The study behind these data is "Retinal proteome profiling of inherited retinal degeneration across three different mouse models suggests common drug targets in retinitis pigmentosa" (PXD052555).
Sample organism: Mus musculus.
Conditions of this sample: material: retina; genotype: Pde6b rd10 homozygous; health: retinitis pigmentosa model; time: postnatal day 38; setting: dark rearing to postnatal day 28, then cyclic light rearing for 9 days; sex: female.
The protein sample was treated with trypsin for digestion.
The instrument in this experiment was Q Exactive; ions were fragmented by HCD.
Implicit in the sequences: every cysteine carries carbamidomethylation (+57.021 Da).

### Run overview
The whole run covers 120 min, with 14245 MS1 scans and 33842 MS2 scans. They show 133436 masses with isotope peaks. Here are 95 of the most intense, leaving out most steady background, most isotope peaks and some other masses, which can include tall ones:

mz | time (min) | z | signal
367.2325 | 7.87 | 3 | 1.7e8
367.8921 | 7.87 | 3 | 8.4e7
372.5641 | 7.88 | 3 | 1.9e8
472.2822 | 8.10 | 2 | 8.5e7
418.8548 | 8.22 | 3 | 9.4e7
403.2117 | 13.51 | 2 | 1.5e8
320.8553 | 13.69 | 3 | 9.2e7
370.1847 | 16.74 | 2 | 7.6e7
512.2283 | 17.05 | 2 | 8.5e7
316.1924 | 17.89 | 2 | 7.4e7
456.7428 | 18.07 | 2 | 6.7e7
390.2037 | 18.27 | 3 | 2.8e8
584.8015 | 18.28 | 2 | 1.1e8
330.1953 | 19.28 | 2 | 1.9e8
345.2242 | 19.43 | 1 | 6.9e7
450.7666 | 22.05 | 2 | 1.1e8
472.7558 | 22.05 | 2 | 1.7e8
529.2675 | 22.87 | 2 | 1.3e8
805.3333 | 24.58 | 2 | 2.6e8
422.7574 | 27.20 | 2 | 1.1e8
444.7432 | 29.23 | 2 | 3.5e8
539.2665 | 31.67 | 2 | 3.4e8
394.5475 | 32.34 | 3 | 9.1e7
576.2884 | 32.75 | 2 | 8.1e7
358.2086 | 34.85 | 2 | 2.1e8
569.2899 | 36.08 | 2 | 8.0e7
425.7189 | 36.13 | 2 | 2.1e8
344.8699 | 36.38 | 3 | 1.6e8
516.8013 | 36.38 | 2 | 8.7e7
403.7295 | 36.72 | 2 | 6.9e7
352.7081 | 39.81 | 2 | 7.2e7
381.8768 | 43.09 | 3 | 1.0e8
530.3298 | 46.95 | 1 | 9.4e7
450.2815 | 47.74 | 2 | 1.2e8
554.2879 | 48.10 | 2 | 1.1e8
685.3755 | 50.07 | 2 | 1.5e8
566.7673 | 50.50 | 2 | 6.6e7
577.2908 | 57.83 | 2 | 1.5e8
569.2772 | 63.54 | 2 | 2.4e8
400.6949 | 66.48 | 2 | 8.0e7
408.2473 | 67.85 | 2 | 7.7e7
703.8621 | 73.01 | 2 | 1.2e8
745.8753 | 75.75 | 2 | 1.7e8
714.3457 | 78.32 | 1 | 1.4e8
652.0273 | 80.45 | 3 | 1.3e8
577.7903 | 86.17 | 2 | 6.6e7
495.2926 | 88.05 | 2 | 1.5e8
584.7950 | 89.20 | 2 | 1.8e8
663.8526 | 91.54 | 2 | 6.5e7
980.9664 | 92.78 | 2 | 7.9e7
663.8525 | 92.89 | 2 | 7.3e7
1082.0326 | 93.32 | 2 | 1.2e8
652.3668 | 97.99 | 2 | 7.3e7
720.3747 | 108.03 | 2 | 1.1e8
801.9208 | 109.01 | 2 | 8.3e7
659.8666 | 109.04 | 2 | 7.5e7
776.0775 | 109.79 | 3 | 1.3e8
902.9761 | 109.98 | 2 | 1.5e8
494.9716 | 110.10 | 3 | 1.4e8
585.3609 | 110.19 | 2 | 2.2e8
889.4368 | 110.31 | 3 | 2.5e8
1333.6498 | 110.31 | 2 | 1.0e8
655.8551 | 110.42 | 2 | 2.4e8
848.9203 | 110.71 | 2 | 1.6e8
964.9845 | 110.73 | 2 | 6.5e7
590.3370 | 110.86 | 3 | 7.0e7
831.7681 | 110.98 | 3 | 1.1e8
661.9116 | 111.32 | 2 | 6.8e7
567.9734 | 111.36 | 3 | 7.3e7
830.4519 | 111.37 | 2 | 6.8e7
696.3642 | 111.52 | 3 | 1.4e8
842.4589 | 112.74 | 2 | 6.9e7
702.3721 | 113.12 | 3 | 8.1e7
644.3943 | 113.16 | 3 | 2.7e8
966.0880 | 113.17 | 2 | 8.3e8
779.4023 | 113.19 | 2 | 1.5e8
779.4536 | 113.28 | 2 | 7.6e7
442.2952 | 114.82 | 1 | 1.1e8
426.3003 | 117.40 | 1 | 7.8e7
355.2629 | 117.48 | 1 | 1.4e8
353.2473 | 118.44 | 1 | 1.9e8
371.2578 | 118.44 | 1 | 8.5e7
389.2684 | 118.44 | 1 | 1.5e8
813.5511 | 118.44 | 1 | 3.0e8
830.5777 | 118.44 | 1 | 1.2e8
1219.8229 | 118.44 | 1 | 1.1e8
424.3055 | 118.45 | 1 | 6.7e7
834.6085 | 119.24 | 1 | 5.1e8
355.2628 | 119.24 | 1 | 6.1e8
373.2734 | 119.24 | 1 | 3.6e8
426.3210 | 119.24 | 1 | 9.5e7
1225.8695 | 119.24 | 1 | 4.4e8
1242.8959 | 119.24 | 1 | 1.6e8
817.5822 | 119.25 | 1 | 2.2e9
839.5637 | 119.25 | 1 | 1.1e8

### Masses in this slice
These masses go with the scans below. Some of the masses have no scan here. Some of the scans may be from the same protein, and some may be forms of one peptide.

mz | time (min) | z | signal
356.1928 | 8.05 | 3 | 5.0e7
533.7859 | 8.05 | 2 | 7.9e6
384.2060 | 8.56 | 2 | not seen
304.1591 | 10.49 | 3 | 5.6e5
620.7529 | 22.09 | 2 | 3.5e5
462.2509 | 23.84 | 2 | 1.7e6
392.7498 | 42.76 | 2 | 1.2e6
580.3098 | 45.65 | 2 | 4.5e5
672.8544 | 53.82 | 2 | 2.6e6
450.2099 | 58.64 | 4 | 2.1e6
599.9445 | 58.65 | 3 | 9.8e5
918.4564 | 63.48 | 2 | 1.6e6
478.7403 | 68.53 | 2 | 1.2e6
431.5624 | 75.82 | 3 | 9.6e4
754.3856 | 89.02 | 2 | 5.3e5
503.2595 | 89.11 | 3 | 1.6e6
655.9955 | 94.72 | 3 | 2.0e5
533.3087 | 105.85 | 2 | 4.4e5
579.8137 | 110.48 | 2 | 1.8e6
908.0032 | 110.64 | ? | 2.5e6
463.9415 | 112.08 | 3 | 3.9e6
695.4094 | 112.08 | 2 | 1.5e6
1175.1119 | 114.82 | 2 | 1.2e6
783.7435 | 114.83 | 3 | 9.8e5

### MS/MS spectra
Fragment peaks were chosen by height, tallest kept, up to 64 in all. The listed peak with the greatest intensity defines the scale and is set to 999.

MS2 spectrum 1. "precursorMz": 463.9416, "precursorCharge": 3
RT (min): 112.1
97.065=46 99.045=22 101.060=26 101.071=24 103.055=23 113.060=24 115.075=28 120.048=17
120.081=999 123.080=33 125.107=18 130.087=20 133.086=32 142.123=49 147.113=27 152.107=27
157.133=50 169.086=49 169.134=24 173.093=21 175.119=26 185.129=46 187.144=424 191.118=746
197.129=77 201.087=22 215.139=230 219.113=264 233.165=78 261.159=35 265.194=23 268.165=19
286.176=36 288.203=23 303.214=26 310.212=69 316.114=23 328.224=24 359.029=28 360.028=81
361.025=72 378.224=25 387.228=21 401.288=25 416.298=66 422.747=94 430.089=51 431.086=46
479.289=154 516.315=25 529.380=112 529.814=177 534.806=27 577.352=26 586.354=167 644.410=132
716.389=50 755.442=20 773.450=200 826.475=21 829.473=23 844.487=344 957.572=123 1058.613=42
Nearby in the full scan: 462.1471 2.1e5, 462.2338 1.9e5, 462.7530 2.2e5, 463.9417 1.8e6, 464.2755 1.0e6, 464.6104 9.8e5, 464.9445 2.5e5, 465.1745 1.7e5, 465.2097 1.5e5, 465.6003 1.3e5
Call: AFLTLAEDILRK (near certain, 99%)
Interpreted peaks: 147.113 is y1, 303.214 is y2, 416.298 is y3, 529.380 is y4, 265.194 is y4 2+, 644.410 is y5, 773.450 is y6, 387.228 is y6 2+, 844.487 is y7, 422.747 is y7 2+, 957.572 is y8, 479.289 is y8 2+, 1058.613 is y9, 529.814 is y9 2+, 586.354 is y10 2+, 219.113 is b2, 130.087 is y1-NH3, 755.442 is y6-H2O, 378.224 is y6-H2O 2+, 826.475 is y7-H2O, 577.352 is y10-H2O 2+, 191.118 is a2, 157.133 is int. LA-CO, 173.093 is int. AE-CO, 185.129 is int. LA, 187.144 is int. LT-CO, 197.129 is int. LT-H2O, 201.087 is int. AE, 215.139 is int. LT, 233.165 is int. FL-CO, 261.159 is int. FL, 268.165 is int. TLA-H2O, 286.176 is int. TLA, 310.212 is int. LTL-H2O, 316.114 is int. AED, 328.224 is int. LTL, 120.081 is imm. F

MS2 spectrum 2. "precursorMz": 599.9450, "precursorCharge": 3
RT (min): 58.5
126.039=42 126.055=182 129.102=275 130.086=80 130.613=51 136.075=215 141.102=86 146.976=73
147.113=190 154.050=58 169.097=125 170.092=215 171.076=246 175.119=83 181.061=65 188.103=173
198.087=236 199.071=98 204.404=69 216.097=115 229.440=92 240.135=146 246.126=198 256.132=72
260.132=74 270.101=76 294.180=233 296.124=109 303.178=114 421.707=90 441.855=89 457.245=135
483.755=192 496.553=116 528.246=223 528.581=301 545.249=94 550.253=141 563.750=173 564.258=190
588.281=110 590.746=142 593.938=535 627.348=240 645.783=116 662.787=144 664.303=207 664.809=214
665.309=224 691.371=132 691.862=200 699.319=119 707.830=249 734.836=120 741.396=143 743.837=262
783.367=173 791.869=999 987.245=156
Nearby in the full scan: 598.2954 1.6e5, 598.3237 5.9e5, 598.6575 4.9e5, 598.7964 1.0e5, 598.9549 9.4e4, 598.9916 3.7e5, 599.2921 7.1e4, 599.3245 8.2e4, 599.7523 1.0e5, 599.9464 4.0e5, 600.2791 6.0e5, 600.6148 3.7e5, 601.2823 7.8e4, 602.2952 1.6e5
Call: QSPASPDRDYSHYFK (very likely, 90%)
Interpreted peaks: 147.113 is y1, 294.180 is y2, 457.245 is y3, 664.303 is y10 2+, 707.830 is y11 2+, 791.869 is y13 2+, 528.246 is y13 3+, 216.097 is b2, 129.102 is y1-H2O, 130.086 is y1-NH3, 699.319 is y11-NH3 2+, 734.836 is y12-NH3 2+, 783.367 is y13-NH3 2+, 198.087 is b2-H2O, 199.071 is b2-NH3, 296.124 is b3-NH3, 550.253 is b6-H2O, 662.787 is b12-NH3 2+, 188.103 is a2, 593.938 is precursor-H2O 3+, 141.102 is int. PA-CO, 169.097 is int. PA, 136.075 is imm. Y, 528.581 is y13 3+ 13C, 664.809 is y10 2+ 13C, 665.309 is y10 2+ 13C2

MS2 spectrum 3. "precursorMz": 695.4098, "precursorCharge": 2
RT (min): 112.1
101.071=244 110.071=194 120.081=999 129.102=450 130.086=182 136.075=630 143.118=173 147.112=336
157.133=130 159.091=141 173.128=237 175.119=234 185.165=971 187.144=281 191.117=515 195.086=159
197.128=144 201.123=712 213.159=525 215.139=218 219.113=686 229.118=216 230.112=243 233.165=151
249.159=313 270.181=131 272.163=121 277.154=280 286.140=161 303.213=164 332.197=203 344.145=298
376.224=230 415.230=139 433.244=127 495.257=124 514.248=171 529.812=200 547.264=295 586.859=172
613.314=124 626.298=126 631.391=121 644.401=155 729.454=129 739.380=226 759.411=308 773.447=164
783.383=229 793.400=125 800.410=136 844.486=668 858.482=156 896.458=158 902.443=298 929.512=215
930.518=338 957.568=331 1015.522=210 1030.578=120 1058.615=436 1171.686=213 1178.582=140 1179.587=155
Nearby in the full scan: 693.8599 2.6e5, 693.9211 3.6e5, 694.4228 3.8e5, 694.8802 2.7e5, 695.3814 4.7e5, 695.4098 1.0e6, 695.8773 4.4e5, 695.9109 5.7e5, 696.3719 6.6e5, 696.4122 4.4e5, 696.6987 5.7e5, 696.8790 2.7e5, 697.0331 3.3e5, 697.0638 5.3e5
The same neutral mass as scan 1, in a different charge state and at about the same time. Shared peaks include that scan's y1, y2, y5, y6, y7, y8, y9 and y9 2+.
Call: AFLTLAEDILRK (near certain, 99%)
Interpreted peaks: 147.112 is y1, 303.213 is y2, 644.401 is y5, 773.447 is y6, 844.486 is y7, 957.568 is y8, 1058.615 is y9, 529.812 is y9 2+, 219.113 is b2, 332.197 is b3, 433.244 is b4, 129.102 is y1-H2O, 130.086 is y1-NH3, 415.230 is b4-H2O, 191.117 is a2, 120.081 is imm. F

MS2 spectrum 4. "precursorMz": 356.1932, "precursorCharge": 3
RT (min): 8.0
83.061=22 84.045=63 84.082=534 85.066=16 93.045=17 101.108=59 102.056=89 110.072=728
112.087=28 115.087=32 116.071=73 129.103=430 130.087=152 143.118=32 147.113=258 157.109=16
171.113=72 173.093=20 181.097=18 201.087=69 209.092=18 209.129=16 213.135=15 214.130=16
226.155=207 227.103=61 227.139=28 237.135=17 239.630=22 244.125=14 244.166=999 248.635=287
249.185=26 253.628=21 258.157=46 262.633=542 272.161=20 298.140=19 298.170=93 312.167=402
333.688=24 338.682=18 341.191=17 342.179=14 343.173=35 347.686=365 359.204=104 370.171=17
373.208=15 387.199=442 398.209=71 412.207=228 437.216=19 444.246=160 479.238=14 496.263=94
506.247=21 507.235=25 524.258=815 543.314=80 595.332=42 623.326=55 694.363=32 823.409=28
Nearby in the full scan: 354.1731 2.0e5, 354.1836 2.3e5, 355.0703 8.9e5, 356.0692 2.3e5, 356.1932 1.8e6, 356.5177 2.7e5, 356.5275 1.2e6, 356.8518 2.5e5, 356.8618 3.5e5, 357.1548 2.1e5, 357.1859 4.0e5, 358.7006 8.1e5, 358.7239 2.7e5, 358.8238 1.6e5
Call: RTEHVAEPK (near certain, 99%)
Interpreted peaks: 147.113 is y1, 244.166 is y2, 373.208 is y3, 444.246 is y4, 543.314 is y5, 272.161 is y5 2+, 258.157 is b2, 387.199 is b3, 524.258 is b4, 262.633 is b4 2+, 623.326 is b5, 312.167 is b5 2+, 694.363 is b6, 347.686 is b6 2+, 823.409 is b7, 412.207 is b7 2+, 129.103 is y1-H2O, 130.087 is y1-NH3, 226.155 is y2-H2O, 227.139 is y2-NH3, 370.171 is b3-NH3, 506.247 is b4-H2O, 507.235 is b4-NH3, 253.628 is b4-H2O 2+, 338.682 is b6-H2O 2+, 359.204 is a3, 496.263 is a4, 595.332 is a5, 143.118 is int. VA-CO, 171.113 is int. VA, 173.093 is int. AE-CO, 201.087 is int. AE, 209.092 is int. EP-H2O, 227.103 is int. EP, 237.135 is int. HV, 298.140 is int. AEP, 437.216 is int. EHVA, 84.045 is imm. E-H2O, 84.082 is imm. K-NH3, 101.108 is imm. K, 102.056 is imm. E, 110.072 is imm. H, 112.087 is imm. R-NH3

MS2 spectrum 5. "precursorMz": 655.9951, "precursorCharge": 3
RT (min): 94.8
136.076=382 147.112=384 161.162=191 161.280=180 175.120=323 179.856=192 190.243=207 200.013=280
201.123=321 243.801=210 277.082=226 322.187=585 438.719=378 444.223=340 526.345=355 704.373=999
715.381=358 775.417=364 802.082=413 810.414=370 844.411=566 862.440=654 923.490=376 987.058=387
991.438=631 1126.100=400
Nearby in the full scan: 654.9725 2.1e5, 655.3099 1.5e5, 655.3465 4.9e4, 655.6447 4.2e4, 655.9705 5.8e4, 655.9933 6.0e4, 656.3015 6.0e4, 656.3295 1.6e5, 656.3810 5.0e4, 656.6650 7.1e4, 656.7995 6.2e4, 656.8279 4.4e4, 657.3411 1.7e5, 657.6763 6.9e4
Call: SRADLTAEM(+15.99)ISAPLGDFR (very likely, 90%)
Interpreted peaks: 175.120 is y1, 322.187 is y2, 704.373 is y6, 775.417 is y7, 862.440 is y8, 715.381 is b7, 844.411 is b8, 991.438 is b9, 201.123 is int. IS

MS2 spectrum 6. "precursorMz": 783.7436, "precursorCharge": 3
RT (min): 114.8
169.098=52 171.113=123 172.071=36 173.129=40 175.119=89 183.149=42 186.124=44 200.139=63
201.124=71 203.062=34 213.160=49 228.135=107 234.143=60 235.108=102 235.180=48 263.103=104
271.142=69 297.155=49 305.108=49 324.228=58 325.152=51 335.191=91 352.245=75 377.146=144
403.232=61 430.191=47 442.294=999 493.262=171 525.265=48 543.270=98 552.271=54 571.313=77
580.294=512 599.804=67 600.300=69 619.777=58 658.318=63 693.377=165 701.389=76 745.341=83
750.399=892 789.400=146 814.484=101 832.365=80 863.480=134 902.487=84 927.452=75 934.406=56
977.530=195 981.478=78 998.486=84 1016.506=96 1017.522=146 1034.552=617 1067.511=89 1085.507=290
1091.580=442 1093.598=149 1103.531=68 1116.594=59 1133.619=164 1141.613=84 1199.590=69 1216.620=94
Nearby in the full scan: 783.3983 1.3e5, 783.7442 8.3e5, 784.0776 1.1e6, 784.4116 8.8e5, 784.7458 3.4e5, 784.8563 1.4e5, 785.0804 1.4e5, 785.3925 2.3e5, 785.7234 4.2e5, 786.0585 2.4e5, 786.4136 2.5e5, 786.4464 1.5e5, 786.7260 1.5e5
Call: GLGSDLDSSLASLVGNLGISGTTSK (near certain, 99%)
Interpreted peaks: 234.143 is y2, 335.191 is y3, 493.262 is y5, 580.294 is y6, 693.377 is y7, 750.399 is y8, 863.480 is y9, 977.530 is y10, 1034.552 is y11, 1133.619 is y12, 171.113 is b2, 228.135 is b3, 430.191 is b5, 543.270 is b6, 745.341 is b8, 832.365 is b9, 1016.506 is b11, 1103.531 is b12, 1216.620 is b13, 1017.522 is y11-NH3, 1116.594 is y12-NH3, 297.155 is b4-H2O, 525.265 is b6-H2O, 927.452 is b10-H2O, 998.486 is b11-H2O, 1085.507 is b12-H2O, 200.139 is a3, 172.071 is int. GN, 173.129 is int. SL-CO, 201.124 is int. SL, 213.160 is int. LV, 271.142 is int. VGN

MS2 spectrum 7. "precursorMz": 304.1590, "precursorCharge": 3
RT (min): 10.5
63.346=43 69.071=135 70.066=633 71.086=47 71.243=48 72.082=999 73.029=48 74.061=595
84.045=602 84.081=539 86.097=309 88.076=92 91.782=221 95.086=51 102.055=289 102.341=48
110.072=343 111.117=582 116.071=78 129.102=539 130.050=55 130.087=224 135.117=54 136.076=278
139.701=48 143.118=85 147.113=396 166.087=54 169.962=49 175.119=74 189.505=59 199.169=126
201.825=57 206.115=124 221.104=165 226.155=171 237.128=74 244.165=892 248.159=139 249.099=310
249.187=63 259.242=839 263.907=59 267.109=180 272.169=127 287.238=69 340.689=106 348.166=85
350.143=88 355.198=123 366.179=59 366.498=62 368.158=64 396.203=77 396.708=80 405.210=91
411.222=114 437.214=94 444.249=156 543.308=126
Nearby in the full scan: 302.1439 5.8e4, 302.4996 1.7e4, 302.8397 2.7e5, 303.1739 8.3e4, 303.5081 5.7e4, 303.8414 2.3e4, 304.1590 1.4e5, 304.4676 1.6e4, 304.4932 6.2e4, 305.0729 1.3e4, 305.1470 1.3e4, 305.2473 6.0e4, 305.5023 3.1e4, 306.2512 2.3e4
Relative to scan 4, this peptide measures about 156.10 Da lighter. The peaks in common include scan 4's y1, y2, y4 and y5. Moved by the same mass: that scan's b4 to 368.158 (b3 here).
Call: TEHVAEPK (near certain, 99%)
Interpreted peaks: 147.113 is y1, 74.061 is y1 2+, 244.165 is y2, 444.249 is y4, 543.308 is y5, 340.689 is y6 2+, 405.210 is y7 2+, 368.158 is b3, 129.102 is y1-H2O, 130.087 is y1-NH3, 226.155 is y2-H2O, 355.198 is y3-H2O, 396.203 is y7-H2O 2+, 350.143 is b3-H2O, 348.166 is int. EHV-H2O, 366.179 is int. EHV, 437.214 is int. EHVA, 70.066 is imm. P, 72.082 is imm. V, 84.045 is imm. E-H2O, 84.081 is imm. K-NH3, 102.055 is imm. E, 110.072 is imm. H

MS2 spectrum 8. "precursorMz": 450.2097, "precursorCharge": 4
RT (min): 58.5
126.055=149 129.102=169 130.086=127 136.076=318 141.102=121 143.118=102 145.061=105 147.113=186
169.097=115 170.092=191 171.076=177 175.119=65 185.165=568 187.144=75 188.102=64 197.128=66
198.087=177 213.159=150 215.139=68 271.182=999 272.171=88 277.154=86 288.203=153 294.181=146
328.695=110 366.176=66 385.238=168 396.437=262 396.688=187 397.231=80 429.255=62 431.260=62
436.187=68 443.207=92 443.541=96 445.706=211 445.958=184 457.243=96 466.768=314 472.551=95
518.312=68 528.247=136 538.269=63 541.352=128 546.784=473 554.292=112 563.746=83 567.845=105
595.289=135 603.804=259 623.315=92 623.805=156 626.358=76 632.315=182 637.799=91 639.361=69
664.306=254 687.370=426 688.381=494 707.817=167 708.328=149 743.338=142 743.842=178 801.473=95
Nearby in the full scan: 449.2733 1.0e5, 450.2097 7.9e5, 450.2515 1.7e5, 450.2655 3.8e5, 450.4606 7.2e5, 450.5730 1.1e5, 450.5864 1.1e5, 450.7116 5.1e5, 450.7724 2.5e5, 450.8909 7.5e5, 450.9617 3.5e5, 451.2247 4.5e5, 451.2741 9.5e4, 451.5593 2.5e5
Same neutral mass as scan 2, in a different charge state and at about the same time. Shared peaks include scan 2's y1, y2, y3, y10 2+, y11 2+ and y13 3+.
Call: QSPASPDRDYSHYFK (near certain, 99%)
Interpreted peaks: 147.113 is y1, 294.181 is y2, 457.243 is y3, 664.306 is y10 2+, 443.207 is y10 3+, 707.817 is y11 2+, 743.338 is y12 2+, 528.247 is y13 3+, 396.437 is y13 4+, 129.102 is y1-H2O, 130.086 is y1-NH3, 277.154 is y2-NH3, 198.087 is b2-H2O, 366.176 is b4-H2O, 188.102 is a2, 445.706 is precursor-H2O 4+, 445.958 is precursor-NH3 4+, 136.076 is imm. Y, 396.688 is y13 4+ 13C, 443.541 is y10 3+ 13C, 743.842 is y12 2+ 13C

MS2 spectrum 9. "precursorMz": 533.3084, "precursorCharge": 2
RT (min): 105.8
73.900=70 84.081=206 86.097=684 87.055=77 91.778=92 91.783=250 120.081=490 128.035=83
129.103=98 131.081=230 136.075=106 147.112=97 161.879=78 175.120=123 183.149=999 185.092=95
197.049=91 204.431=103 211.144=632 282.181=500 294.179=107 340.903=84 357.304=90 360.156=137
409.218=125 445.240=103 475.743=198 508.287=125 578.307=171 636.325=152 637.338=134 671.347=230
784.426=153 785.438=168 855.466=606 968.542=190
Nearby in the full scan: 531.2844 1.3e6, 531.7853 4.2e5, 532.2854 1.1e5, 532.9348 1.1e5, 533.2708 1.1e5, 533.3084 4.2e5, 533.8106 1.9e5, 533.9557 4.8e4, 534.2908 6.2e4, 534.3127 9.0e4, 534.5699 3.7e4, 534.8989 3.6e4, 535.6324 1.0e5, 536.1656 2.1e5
Call: PLALYVFSR (near certain, 99%)
Interpreted peaks: 175.120 is y1, 409.218 is y3, 508.287 is y4, 671.347 is y5, 784.426 is y6, 855.466 is y7, 968.542 is y8, 211.144 is b2, 282.181 is b3, 183.149 is a2, 86.097 is imm. L/I, 120.081 is imm. F, 136.075 is imm. Y

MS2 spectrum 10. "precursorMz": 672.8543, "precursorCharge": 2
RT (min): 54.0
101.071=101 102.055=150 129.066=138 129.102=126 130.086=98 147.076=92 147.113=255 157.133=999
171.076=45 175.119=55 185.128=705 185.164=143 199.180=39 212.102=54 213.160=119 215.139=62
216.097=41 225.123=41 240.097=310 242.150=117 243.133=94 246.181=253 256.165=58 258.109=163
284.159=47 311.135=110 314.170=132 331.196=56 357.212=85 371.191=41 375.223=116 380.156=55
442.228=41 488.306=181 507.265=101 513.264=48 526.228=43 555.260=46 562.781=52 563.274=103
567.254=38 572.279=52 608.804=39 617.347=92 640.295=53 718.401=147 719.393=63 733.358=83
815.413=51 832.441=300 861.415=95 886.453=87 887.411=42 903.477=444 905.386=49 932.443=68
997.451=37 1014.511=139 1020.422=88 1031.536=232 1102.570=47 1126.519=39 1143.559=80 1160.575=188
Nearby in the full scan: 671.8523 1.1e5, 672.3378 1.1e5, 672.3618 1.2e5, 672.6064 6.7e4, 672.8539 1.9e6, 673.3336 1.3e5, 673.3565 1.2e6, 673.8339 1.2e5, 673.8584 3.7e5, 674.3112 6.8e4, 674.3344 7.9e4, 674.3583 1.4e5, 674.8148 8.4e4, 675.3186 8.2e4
Call: ALEQANTELEVK (near certain, 99%)
Interpreted peaks: 147.113 is y1, 246.181 is y2, 375.223 is y3, 488.306 is y4, 617.347 is y5, 718.401 is y6, 832.441 is y7, 903.477 is y8, 1031.536 is y9, 1160.575 is y10, 185.128 is b2, 314.170 is b3, 442.228 is b4, 513.264 is b5, 129.102 is y1-H2O, 130.086 is y1-NH3, 357.212 is y3-H2O, 815.413 is y7-NH3, 886.453 is y8-NH3, 1014.511 is y9-NH3, 507.265 is y9-H2O 2+, 1143.559 is y10-NH3, 572.279 is y10-NH3 2+, 157.133 is a2, 215.139 is int. LE-CO, 216.097 is int. NT, 225.123 is int. LE-H2O, 240.097 is int. EQ-H2O, 243.133 is int. LE, 258.109 is int. EQ, 371.191 is int. LEQ, 101.071 is imm. Q, 102.055 is imm. E

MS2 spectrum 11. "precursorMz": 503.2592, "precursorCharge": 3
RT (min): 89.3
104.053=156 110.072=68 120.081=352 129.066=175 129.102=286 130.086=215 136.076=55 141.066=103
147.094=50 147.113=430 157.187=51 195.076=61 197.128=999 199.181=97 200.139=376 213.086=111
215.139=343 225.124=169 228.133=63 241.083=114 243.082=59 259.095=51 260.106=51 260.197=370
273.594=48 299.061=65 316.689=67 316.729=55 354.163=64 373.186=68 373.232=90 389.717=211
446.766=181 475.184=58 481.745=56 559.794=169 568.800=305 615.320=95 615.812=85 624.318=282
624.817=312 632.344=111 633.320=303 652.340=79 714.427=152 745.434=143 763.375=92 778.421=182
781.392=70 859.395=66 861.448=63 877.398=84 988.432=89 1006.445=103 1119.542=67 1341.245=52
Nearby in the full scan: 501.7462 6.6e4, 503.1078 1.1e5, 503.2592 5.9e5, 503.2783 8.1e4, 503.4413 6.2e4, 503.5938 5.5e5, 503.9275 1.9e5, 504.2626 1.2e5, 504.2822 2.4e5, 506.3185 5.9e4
Call: ELEEDFIRSELK (near certain, 99%)
Interpreted peaks: 147.113 is y1, 260.197 is y2, 316.689 is y5 2+, 373.232 is y6 2+, 446.766 is y7 2+, 568.800 is y9 2+, 633.320 is y10 2+, 129.102 is y1-H2O, 130.086 is y1-NH3, 559.794 is y9-H2O 2+, 624.318 is y10-H2O 2+, 225.124 is b2-H2O, 354.163 is b3-H2O, 215.139 is a2, 241.083 is int. EE-H2O, 259.095 is int. EE, 120.081 is imm. F, 624.817 is y10-H2O 2+ 13C

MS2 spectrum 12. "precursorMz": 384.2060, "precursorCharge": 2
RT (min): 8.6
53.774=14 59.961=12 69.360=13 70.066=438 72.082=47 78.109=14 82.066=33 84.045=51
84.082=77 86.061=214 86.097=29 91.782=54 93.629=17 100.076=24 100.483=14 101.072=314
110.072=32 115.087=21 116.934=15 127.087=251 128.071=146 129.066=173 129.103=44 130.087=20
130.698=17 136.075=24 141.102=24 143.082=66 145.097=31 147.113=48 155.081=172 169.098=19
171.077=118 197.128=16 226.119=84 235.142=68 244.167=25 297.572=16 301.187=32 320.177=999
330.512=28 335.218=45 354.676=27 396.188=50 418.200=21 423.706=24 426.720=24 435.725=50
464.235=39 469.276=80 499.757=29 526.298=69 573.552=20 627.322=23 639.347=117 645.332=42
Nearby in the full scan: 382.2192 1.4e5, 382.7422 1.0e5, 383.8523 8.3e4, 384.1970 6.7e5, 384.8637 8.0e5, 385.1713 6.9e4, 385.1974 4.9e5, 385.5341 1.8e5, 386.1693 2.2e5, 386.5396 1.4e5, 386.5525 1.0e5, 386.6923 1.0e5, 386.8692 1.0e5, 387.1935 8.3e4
Call: GAPGSPGPK (near certain, 98%)
Interpreted peaks: 147.113 is y1, 244.167 is y2, 301.187 is y3, 639.347 is y7, 320.177 is y7 2+, 129.066 is b2, 226.119 is b3, 129.103 is y1-H2O, 130.087 is y1-NH3, 101.072 is a2, 127.087 is int. PG-CO, 141.102 is int. AP-CO, 155.081 is int. PG, 169.098 is int. AP, 396.188 is int. PGSPG, 70.066 is imm. P, 84.082 is imm. K-NH3

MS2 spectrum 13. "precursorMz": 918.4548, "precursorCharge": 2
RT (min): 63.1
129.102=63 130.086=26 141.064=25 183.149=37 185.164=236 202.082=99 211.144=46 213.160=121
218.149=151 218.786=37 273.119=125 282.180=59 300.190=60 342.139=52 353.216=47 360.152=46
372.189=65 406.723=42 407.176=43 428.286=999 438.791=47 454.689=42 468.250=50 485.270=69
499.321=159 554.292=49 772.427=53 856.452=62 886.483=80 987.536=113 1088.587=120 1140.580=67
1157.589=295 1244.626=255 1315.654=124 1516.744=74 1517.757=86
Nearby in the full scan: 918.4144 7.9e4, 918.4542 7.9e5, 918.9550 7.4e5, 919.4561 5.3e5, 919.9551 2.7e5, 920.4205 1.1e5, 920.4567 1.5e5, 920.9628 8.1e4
Call: IVSNASCTTNCLSPLAK (very likely, 90%)
Interpreted peaks: 218.149 is y2, 428.286 is y4, 213.160 is b2, 300.190 is b3, 485.270 is b5, 129.102 is y1-H2O, 130.086 is y1-NH3, 282.180 is b3-H2O, 554.292 is b6-H2O, 185.164 is a2, 183.149 is int. PL-CO, 202.082 is int. SN, 211.144 is int. PL, 273.119 is int. SNA, 360.152 is int. SNAS, 372.189 is int. VSNA

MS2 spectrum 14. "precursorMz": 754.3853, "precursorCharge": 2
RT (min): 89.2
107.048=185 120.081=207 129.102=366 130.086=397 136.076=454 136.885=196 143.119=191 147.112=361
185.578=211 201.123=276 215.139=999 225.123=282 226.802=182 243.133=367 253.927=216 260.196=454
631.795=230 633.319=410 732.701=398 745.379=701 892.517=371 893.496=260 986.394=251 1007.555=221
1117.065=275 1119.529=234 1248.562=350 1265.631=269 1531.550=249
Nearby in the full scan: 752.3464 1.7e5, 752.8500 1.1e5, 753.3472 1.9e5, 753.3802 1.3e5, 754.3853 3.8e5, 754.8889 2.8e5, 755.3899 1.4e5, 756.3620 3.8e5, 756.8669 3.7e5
The same neutral mass as scan 11, in a different charge state and at about the same time. Shared peaks include scan 11's y1, y2 and y10 2+.
Call: ELEEDFIRSELK (near certain, 99%)
Interpreted peaks: 147.112 is y1, 260.196 is y2, 892.517 is y7, 1007.555 is y8, 1265.631 is y10, 633.319 is y10 2+, 243.133 is b2, 1119.529 is b9, 1248.562 is b10, 129.102 is y1-H2O, 130.086 is y1-NH3, 225.123 is b2-H2O, 215.139 is a2, 745.379 is precursor-H2O 2+, 120.081 is imm. F

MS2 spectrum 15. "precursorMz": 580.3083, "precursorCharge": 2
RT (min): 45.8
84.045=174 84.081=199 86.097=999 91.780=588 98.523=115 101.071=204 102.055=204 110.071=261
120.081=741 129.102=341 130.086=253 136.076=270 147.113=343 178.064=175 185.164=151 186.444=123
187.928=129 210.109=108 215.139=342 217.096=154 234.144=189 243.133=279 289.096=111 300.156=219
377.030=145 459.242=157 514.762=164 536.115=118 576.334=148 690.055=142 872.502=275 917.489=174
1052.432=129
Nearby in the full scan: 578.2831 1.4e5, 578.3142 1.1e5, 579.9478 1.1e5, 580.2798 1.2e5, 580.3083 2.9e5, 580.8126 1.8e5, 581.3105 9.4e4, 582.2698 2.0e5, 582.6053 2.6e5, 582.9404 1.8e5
Call: LEGFHTQISK (near certain, 99%)
Interpreted peaks: 147.113 is y1, 234.144 is y2, 576.334 is y5, 917.489 is y8, 459.242 is y8 2+, 243.133 is b2, 300.156 is b3, 129.102 is y1-H2O, 130.086 is y1-NH3, 514.762 is y9-H2O 2+, 215.139 is a2, 84.045 is imm. E-H2O, 84.081 is imm. K-NH3, 86.097 is imm. L/I, 101.071 is imm. Q, 102.055 is imm. E, 110.071 is imm. H, 120.081 is imm. F

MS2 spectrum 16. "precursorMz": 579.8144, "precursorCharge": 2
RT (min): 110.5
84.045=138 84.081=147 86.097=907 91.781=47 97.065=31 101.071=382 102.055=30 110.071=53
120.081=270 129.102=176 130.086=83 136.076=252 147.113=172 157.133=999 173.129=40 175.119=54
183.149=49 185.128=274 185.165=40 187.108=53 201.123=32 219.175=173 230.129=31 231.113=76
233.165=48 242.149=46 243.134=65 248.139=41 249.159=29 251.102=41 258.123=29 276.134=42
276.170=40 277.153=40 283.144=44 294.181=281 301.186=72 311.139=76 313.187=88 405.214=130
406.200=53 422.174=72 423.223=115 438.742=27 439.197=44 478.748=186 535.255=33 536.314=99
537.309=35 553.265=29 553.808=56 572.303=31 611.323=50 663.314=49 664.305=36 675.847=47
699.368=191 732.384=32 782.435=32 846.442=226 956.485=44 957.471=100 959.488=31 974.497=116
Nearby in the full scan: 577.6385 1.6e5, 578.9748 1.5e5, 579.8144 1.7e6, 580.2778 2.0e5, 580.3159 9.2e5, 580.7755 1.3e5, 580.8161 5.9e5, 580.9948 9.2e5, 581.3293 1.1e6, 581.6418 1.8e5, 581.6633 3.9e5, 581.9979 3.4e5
Call: AIQFYLEFK (near certain, 99%)
Interpreted peaks: 147.113 is y1, 294.181 is y2, 423.223 is y3, 699.368 is y5, 846.442 is y6, 974.497 is y7, 185.128 is b2, 313.187 is b3, 129.102 is y1-H2O, 130.086 is y1-NH3, 276.170 is y2-H2O, 277.153 is y2-NH3, 405.214 is y3-H2O, 406.200 is y3-NH3, 956.485 is y7-H2O, 957.471 is y7-NH3, 478.748 is y7-H2O 2+, 157.133 is a2, 242.149 is int. IQ, 243.134 is int. LE, 248.139 is int. QF-CO, 276.134 is int. QF, 283.144 is int. FY-CO, 311.139 is int. FY, 439.197 is int. QFY, 553.265 is int. FYLE, 84.045 is imm. E-H2O, 84.081 is imm. K-NH3, 86.097 is imm. L/I, 101.071 is imm. Q, 102.055 is imm. E, 120.081 is imm. F, 136.076 is imm. Y

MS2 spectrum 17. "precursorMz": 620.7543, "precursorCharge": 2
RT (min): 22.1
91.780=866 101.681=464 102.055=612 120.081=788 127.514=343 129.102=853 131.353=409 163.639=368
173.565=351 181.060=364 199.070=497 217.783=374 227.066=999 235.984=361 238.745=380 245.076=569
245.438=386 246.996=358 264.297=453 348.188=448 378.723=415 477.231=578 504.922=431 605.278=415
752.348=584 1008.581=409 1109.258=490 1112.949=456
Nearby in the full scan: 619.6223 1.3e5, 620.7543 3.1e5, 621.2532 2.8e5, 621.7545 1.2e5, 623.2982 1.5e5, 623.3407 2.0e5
Call: EDEDFQESNK (near certain, 99%)
Interpreted peaks: 348.188 is y3, 477.231 is y4, 605.278 is y5, 752.348 is y6, 245.076 is b2, 129.102 is y1-H2O, 227.066 is b2-H2O, 102.055 is a1, 120.081 is imm. F

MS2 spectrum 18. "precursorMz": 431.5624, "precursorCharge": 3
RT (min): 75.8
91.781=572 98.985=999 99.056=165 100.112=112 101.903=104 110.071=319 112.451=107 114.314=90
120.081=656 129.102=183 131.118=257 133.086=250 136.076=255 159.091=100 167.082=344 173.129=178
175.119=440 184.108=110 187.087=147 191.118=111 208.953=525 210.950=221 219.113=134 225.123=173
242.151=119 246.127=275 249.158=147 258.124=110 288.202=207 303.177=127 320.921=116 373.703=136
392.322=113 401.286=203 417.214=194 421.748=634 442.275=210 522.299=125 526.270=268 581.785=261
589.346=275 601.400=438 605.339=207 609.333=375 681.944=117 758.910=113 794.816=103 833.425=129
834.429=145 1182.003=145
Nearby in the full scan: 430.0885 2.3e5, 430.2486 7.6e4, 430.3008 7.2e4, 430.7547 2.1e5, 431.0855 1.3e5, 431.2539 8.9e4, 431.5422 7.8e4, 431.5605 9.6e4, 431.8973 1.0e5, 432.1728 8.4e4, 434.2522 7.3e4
Call: LQAFSHSFSIR (near certain, 99%)
Interpreted peaks: 175.119 is y1, 288.202 is y2, 522.299 is y4, 609.333 is y5, 373.703 is y6 2+, 833.425 is y7, 417.214 is y7 2+, 526.270 is y9 2+, 242.151 is b2, 581.785 is y10-NH3 2+, 225.123 is b2-NH3, 110.071 is imm. H, 120.081 is imm. F

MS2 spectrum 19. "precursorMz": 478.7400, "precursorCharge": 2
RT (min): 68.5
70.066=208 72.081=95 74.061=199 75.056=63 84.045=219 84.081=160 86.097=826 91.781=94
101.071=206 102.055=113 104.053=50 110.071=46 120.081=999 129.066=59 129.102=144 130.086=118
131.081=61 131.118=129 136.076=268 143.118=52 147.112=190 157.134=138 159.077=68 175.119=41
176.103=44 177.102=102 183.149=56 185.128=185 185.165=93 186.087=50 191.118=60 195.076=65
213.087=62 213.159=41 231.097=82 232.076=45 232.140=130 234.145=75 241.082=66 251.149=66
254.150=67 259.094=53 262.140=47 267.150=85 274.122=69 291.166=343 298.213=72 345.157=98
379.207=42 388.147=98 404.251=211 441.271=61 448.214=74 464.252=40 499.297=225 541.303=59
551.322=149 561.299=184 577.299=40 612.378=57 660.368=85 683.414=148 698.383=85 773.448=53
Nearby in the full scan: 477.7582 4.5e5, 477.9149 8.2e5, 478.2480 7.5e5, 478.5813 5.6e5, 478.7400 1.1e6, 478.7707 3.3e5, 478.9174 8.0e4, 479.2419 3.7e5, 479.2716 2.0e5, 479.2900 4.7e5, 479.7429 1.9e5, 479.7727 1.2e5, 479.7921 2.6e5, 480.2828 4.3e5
Call: EEFFIGSK (near certain, 99%)
Interpreted peaks: 147.112 is y1, 234.145 is y2, 291.166 is y3, 404.251 is y4, 551.322 is y5, 698.383 is y6, 259.094 is b2, 129.102 is y1-H2O, 130.086 is y1-NH3, 241.082 is b2-H2O, 388.147 is b3-H2O, 102.055 is a1, 231.097 is a2, 84.045 is imm. E-H2O, 84.081 is imm. K-NH3, 86.097 is imm. L/I, 120.081 is imm. F
Probably co-isolated: LCAIPNLR (2+, m/z 478.77): 175.119 is y1, 274.122 is b2, 345.157 is b3, 499.297 is y4, 612.378 is y5, 683.414 is y6

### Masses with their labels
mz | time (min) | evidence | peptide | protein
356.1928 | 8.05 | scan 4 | RTEHVAEPK | Mgarp
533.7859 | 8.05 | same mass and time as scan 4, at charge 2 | RTEHVAEPK | Mgarp
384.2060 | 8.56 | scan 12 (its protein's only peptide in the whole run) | GAPGSPGPK | Col24a1 (rests on one peptide)
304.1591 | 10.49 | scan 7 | TEHVAEPK | Mgarp
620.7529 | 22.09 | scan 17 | EDEDFQESNK | Cp
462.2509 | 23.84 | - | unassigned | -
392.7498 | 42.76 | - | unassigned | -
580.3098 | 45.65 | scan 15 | LEGFHTQISK | Psme1
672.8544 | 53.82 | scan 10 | ALEQANTELEVK | Krt15 (or a close relative), a contaminant
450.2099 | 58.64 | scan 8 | QSPASPDRDYSHYFK | Krt15 (or a close relative), a contaminant
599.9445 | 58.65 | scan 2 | QSPASPDRDYSHYFK | Krt15 (or a close relative), a contaminant
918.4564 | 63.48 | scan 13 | IVSNASCTTNCLSPLAK | a variant or close relative of Gapdh
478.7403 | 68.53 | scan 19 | EEFFIGSK | Cp
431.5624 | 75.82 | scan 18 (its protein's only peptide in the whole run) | LQAFSHSFSIR | Tpd52 (rests on one peptide)
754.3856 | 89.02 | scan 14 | ELEEDFIRSELK | Cotl1
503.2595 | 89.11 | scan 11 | ELEEDFIRSELK | Cotl1
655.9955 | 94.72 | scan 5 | SRADLTAEM(+15.99)ISAPLGDFR | Cdc42ep4
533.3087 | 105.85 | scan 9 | PLALYVFSR | Aldh3a2
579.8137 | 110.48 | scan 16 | AIQFYLEFK | Cltc
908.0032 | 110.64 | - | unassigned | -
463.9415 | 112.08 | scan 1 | AFLTLAEDILRK | Rab10
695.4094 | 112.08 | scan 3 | AFLTLAEDILRK | Rab10
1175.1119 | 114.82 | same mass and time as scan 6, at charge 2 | GLGSDLDSSLASLVGNLGISGTTSK | Snap91
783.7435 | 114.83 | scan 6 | GLGSDLDSSLASLVGNLGISGTTSK | Snap91

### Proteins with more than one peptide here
- Scans 2, 8 and 10: 2 peptides of Keratin, type I cytoskeletal 15 (Krt15, Q61414), a common contaminant. These scans cover residues 118-129 and 137-151 of its 452 residues.
- Scans 4 and 7: 2 peptides of Protein MGARP (Mgarp, Q8VI64). These scans cover residues 74-82 of its 283 residues.
- Scans 17 and 19: 2 peptides of Ceruloplasmin (Cp, Q61147). These scans cover residues 605-614 and 766-773 of its 1061 residues.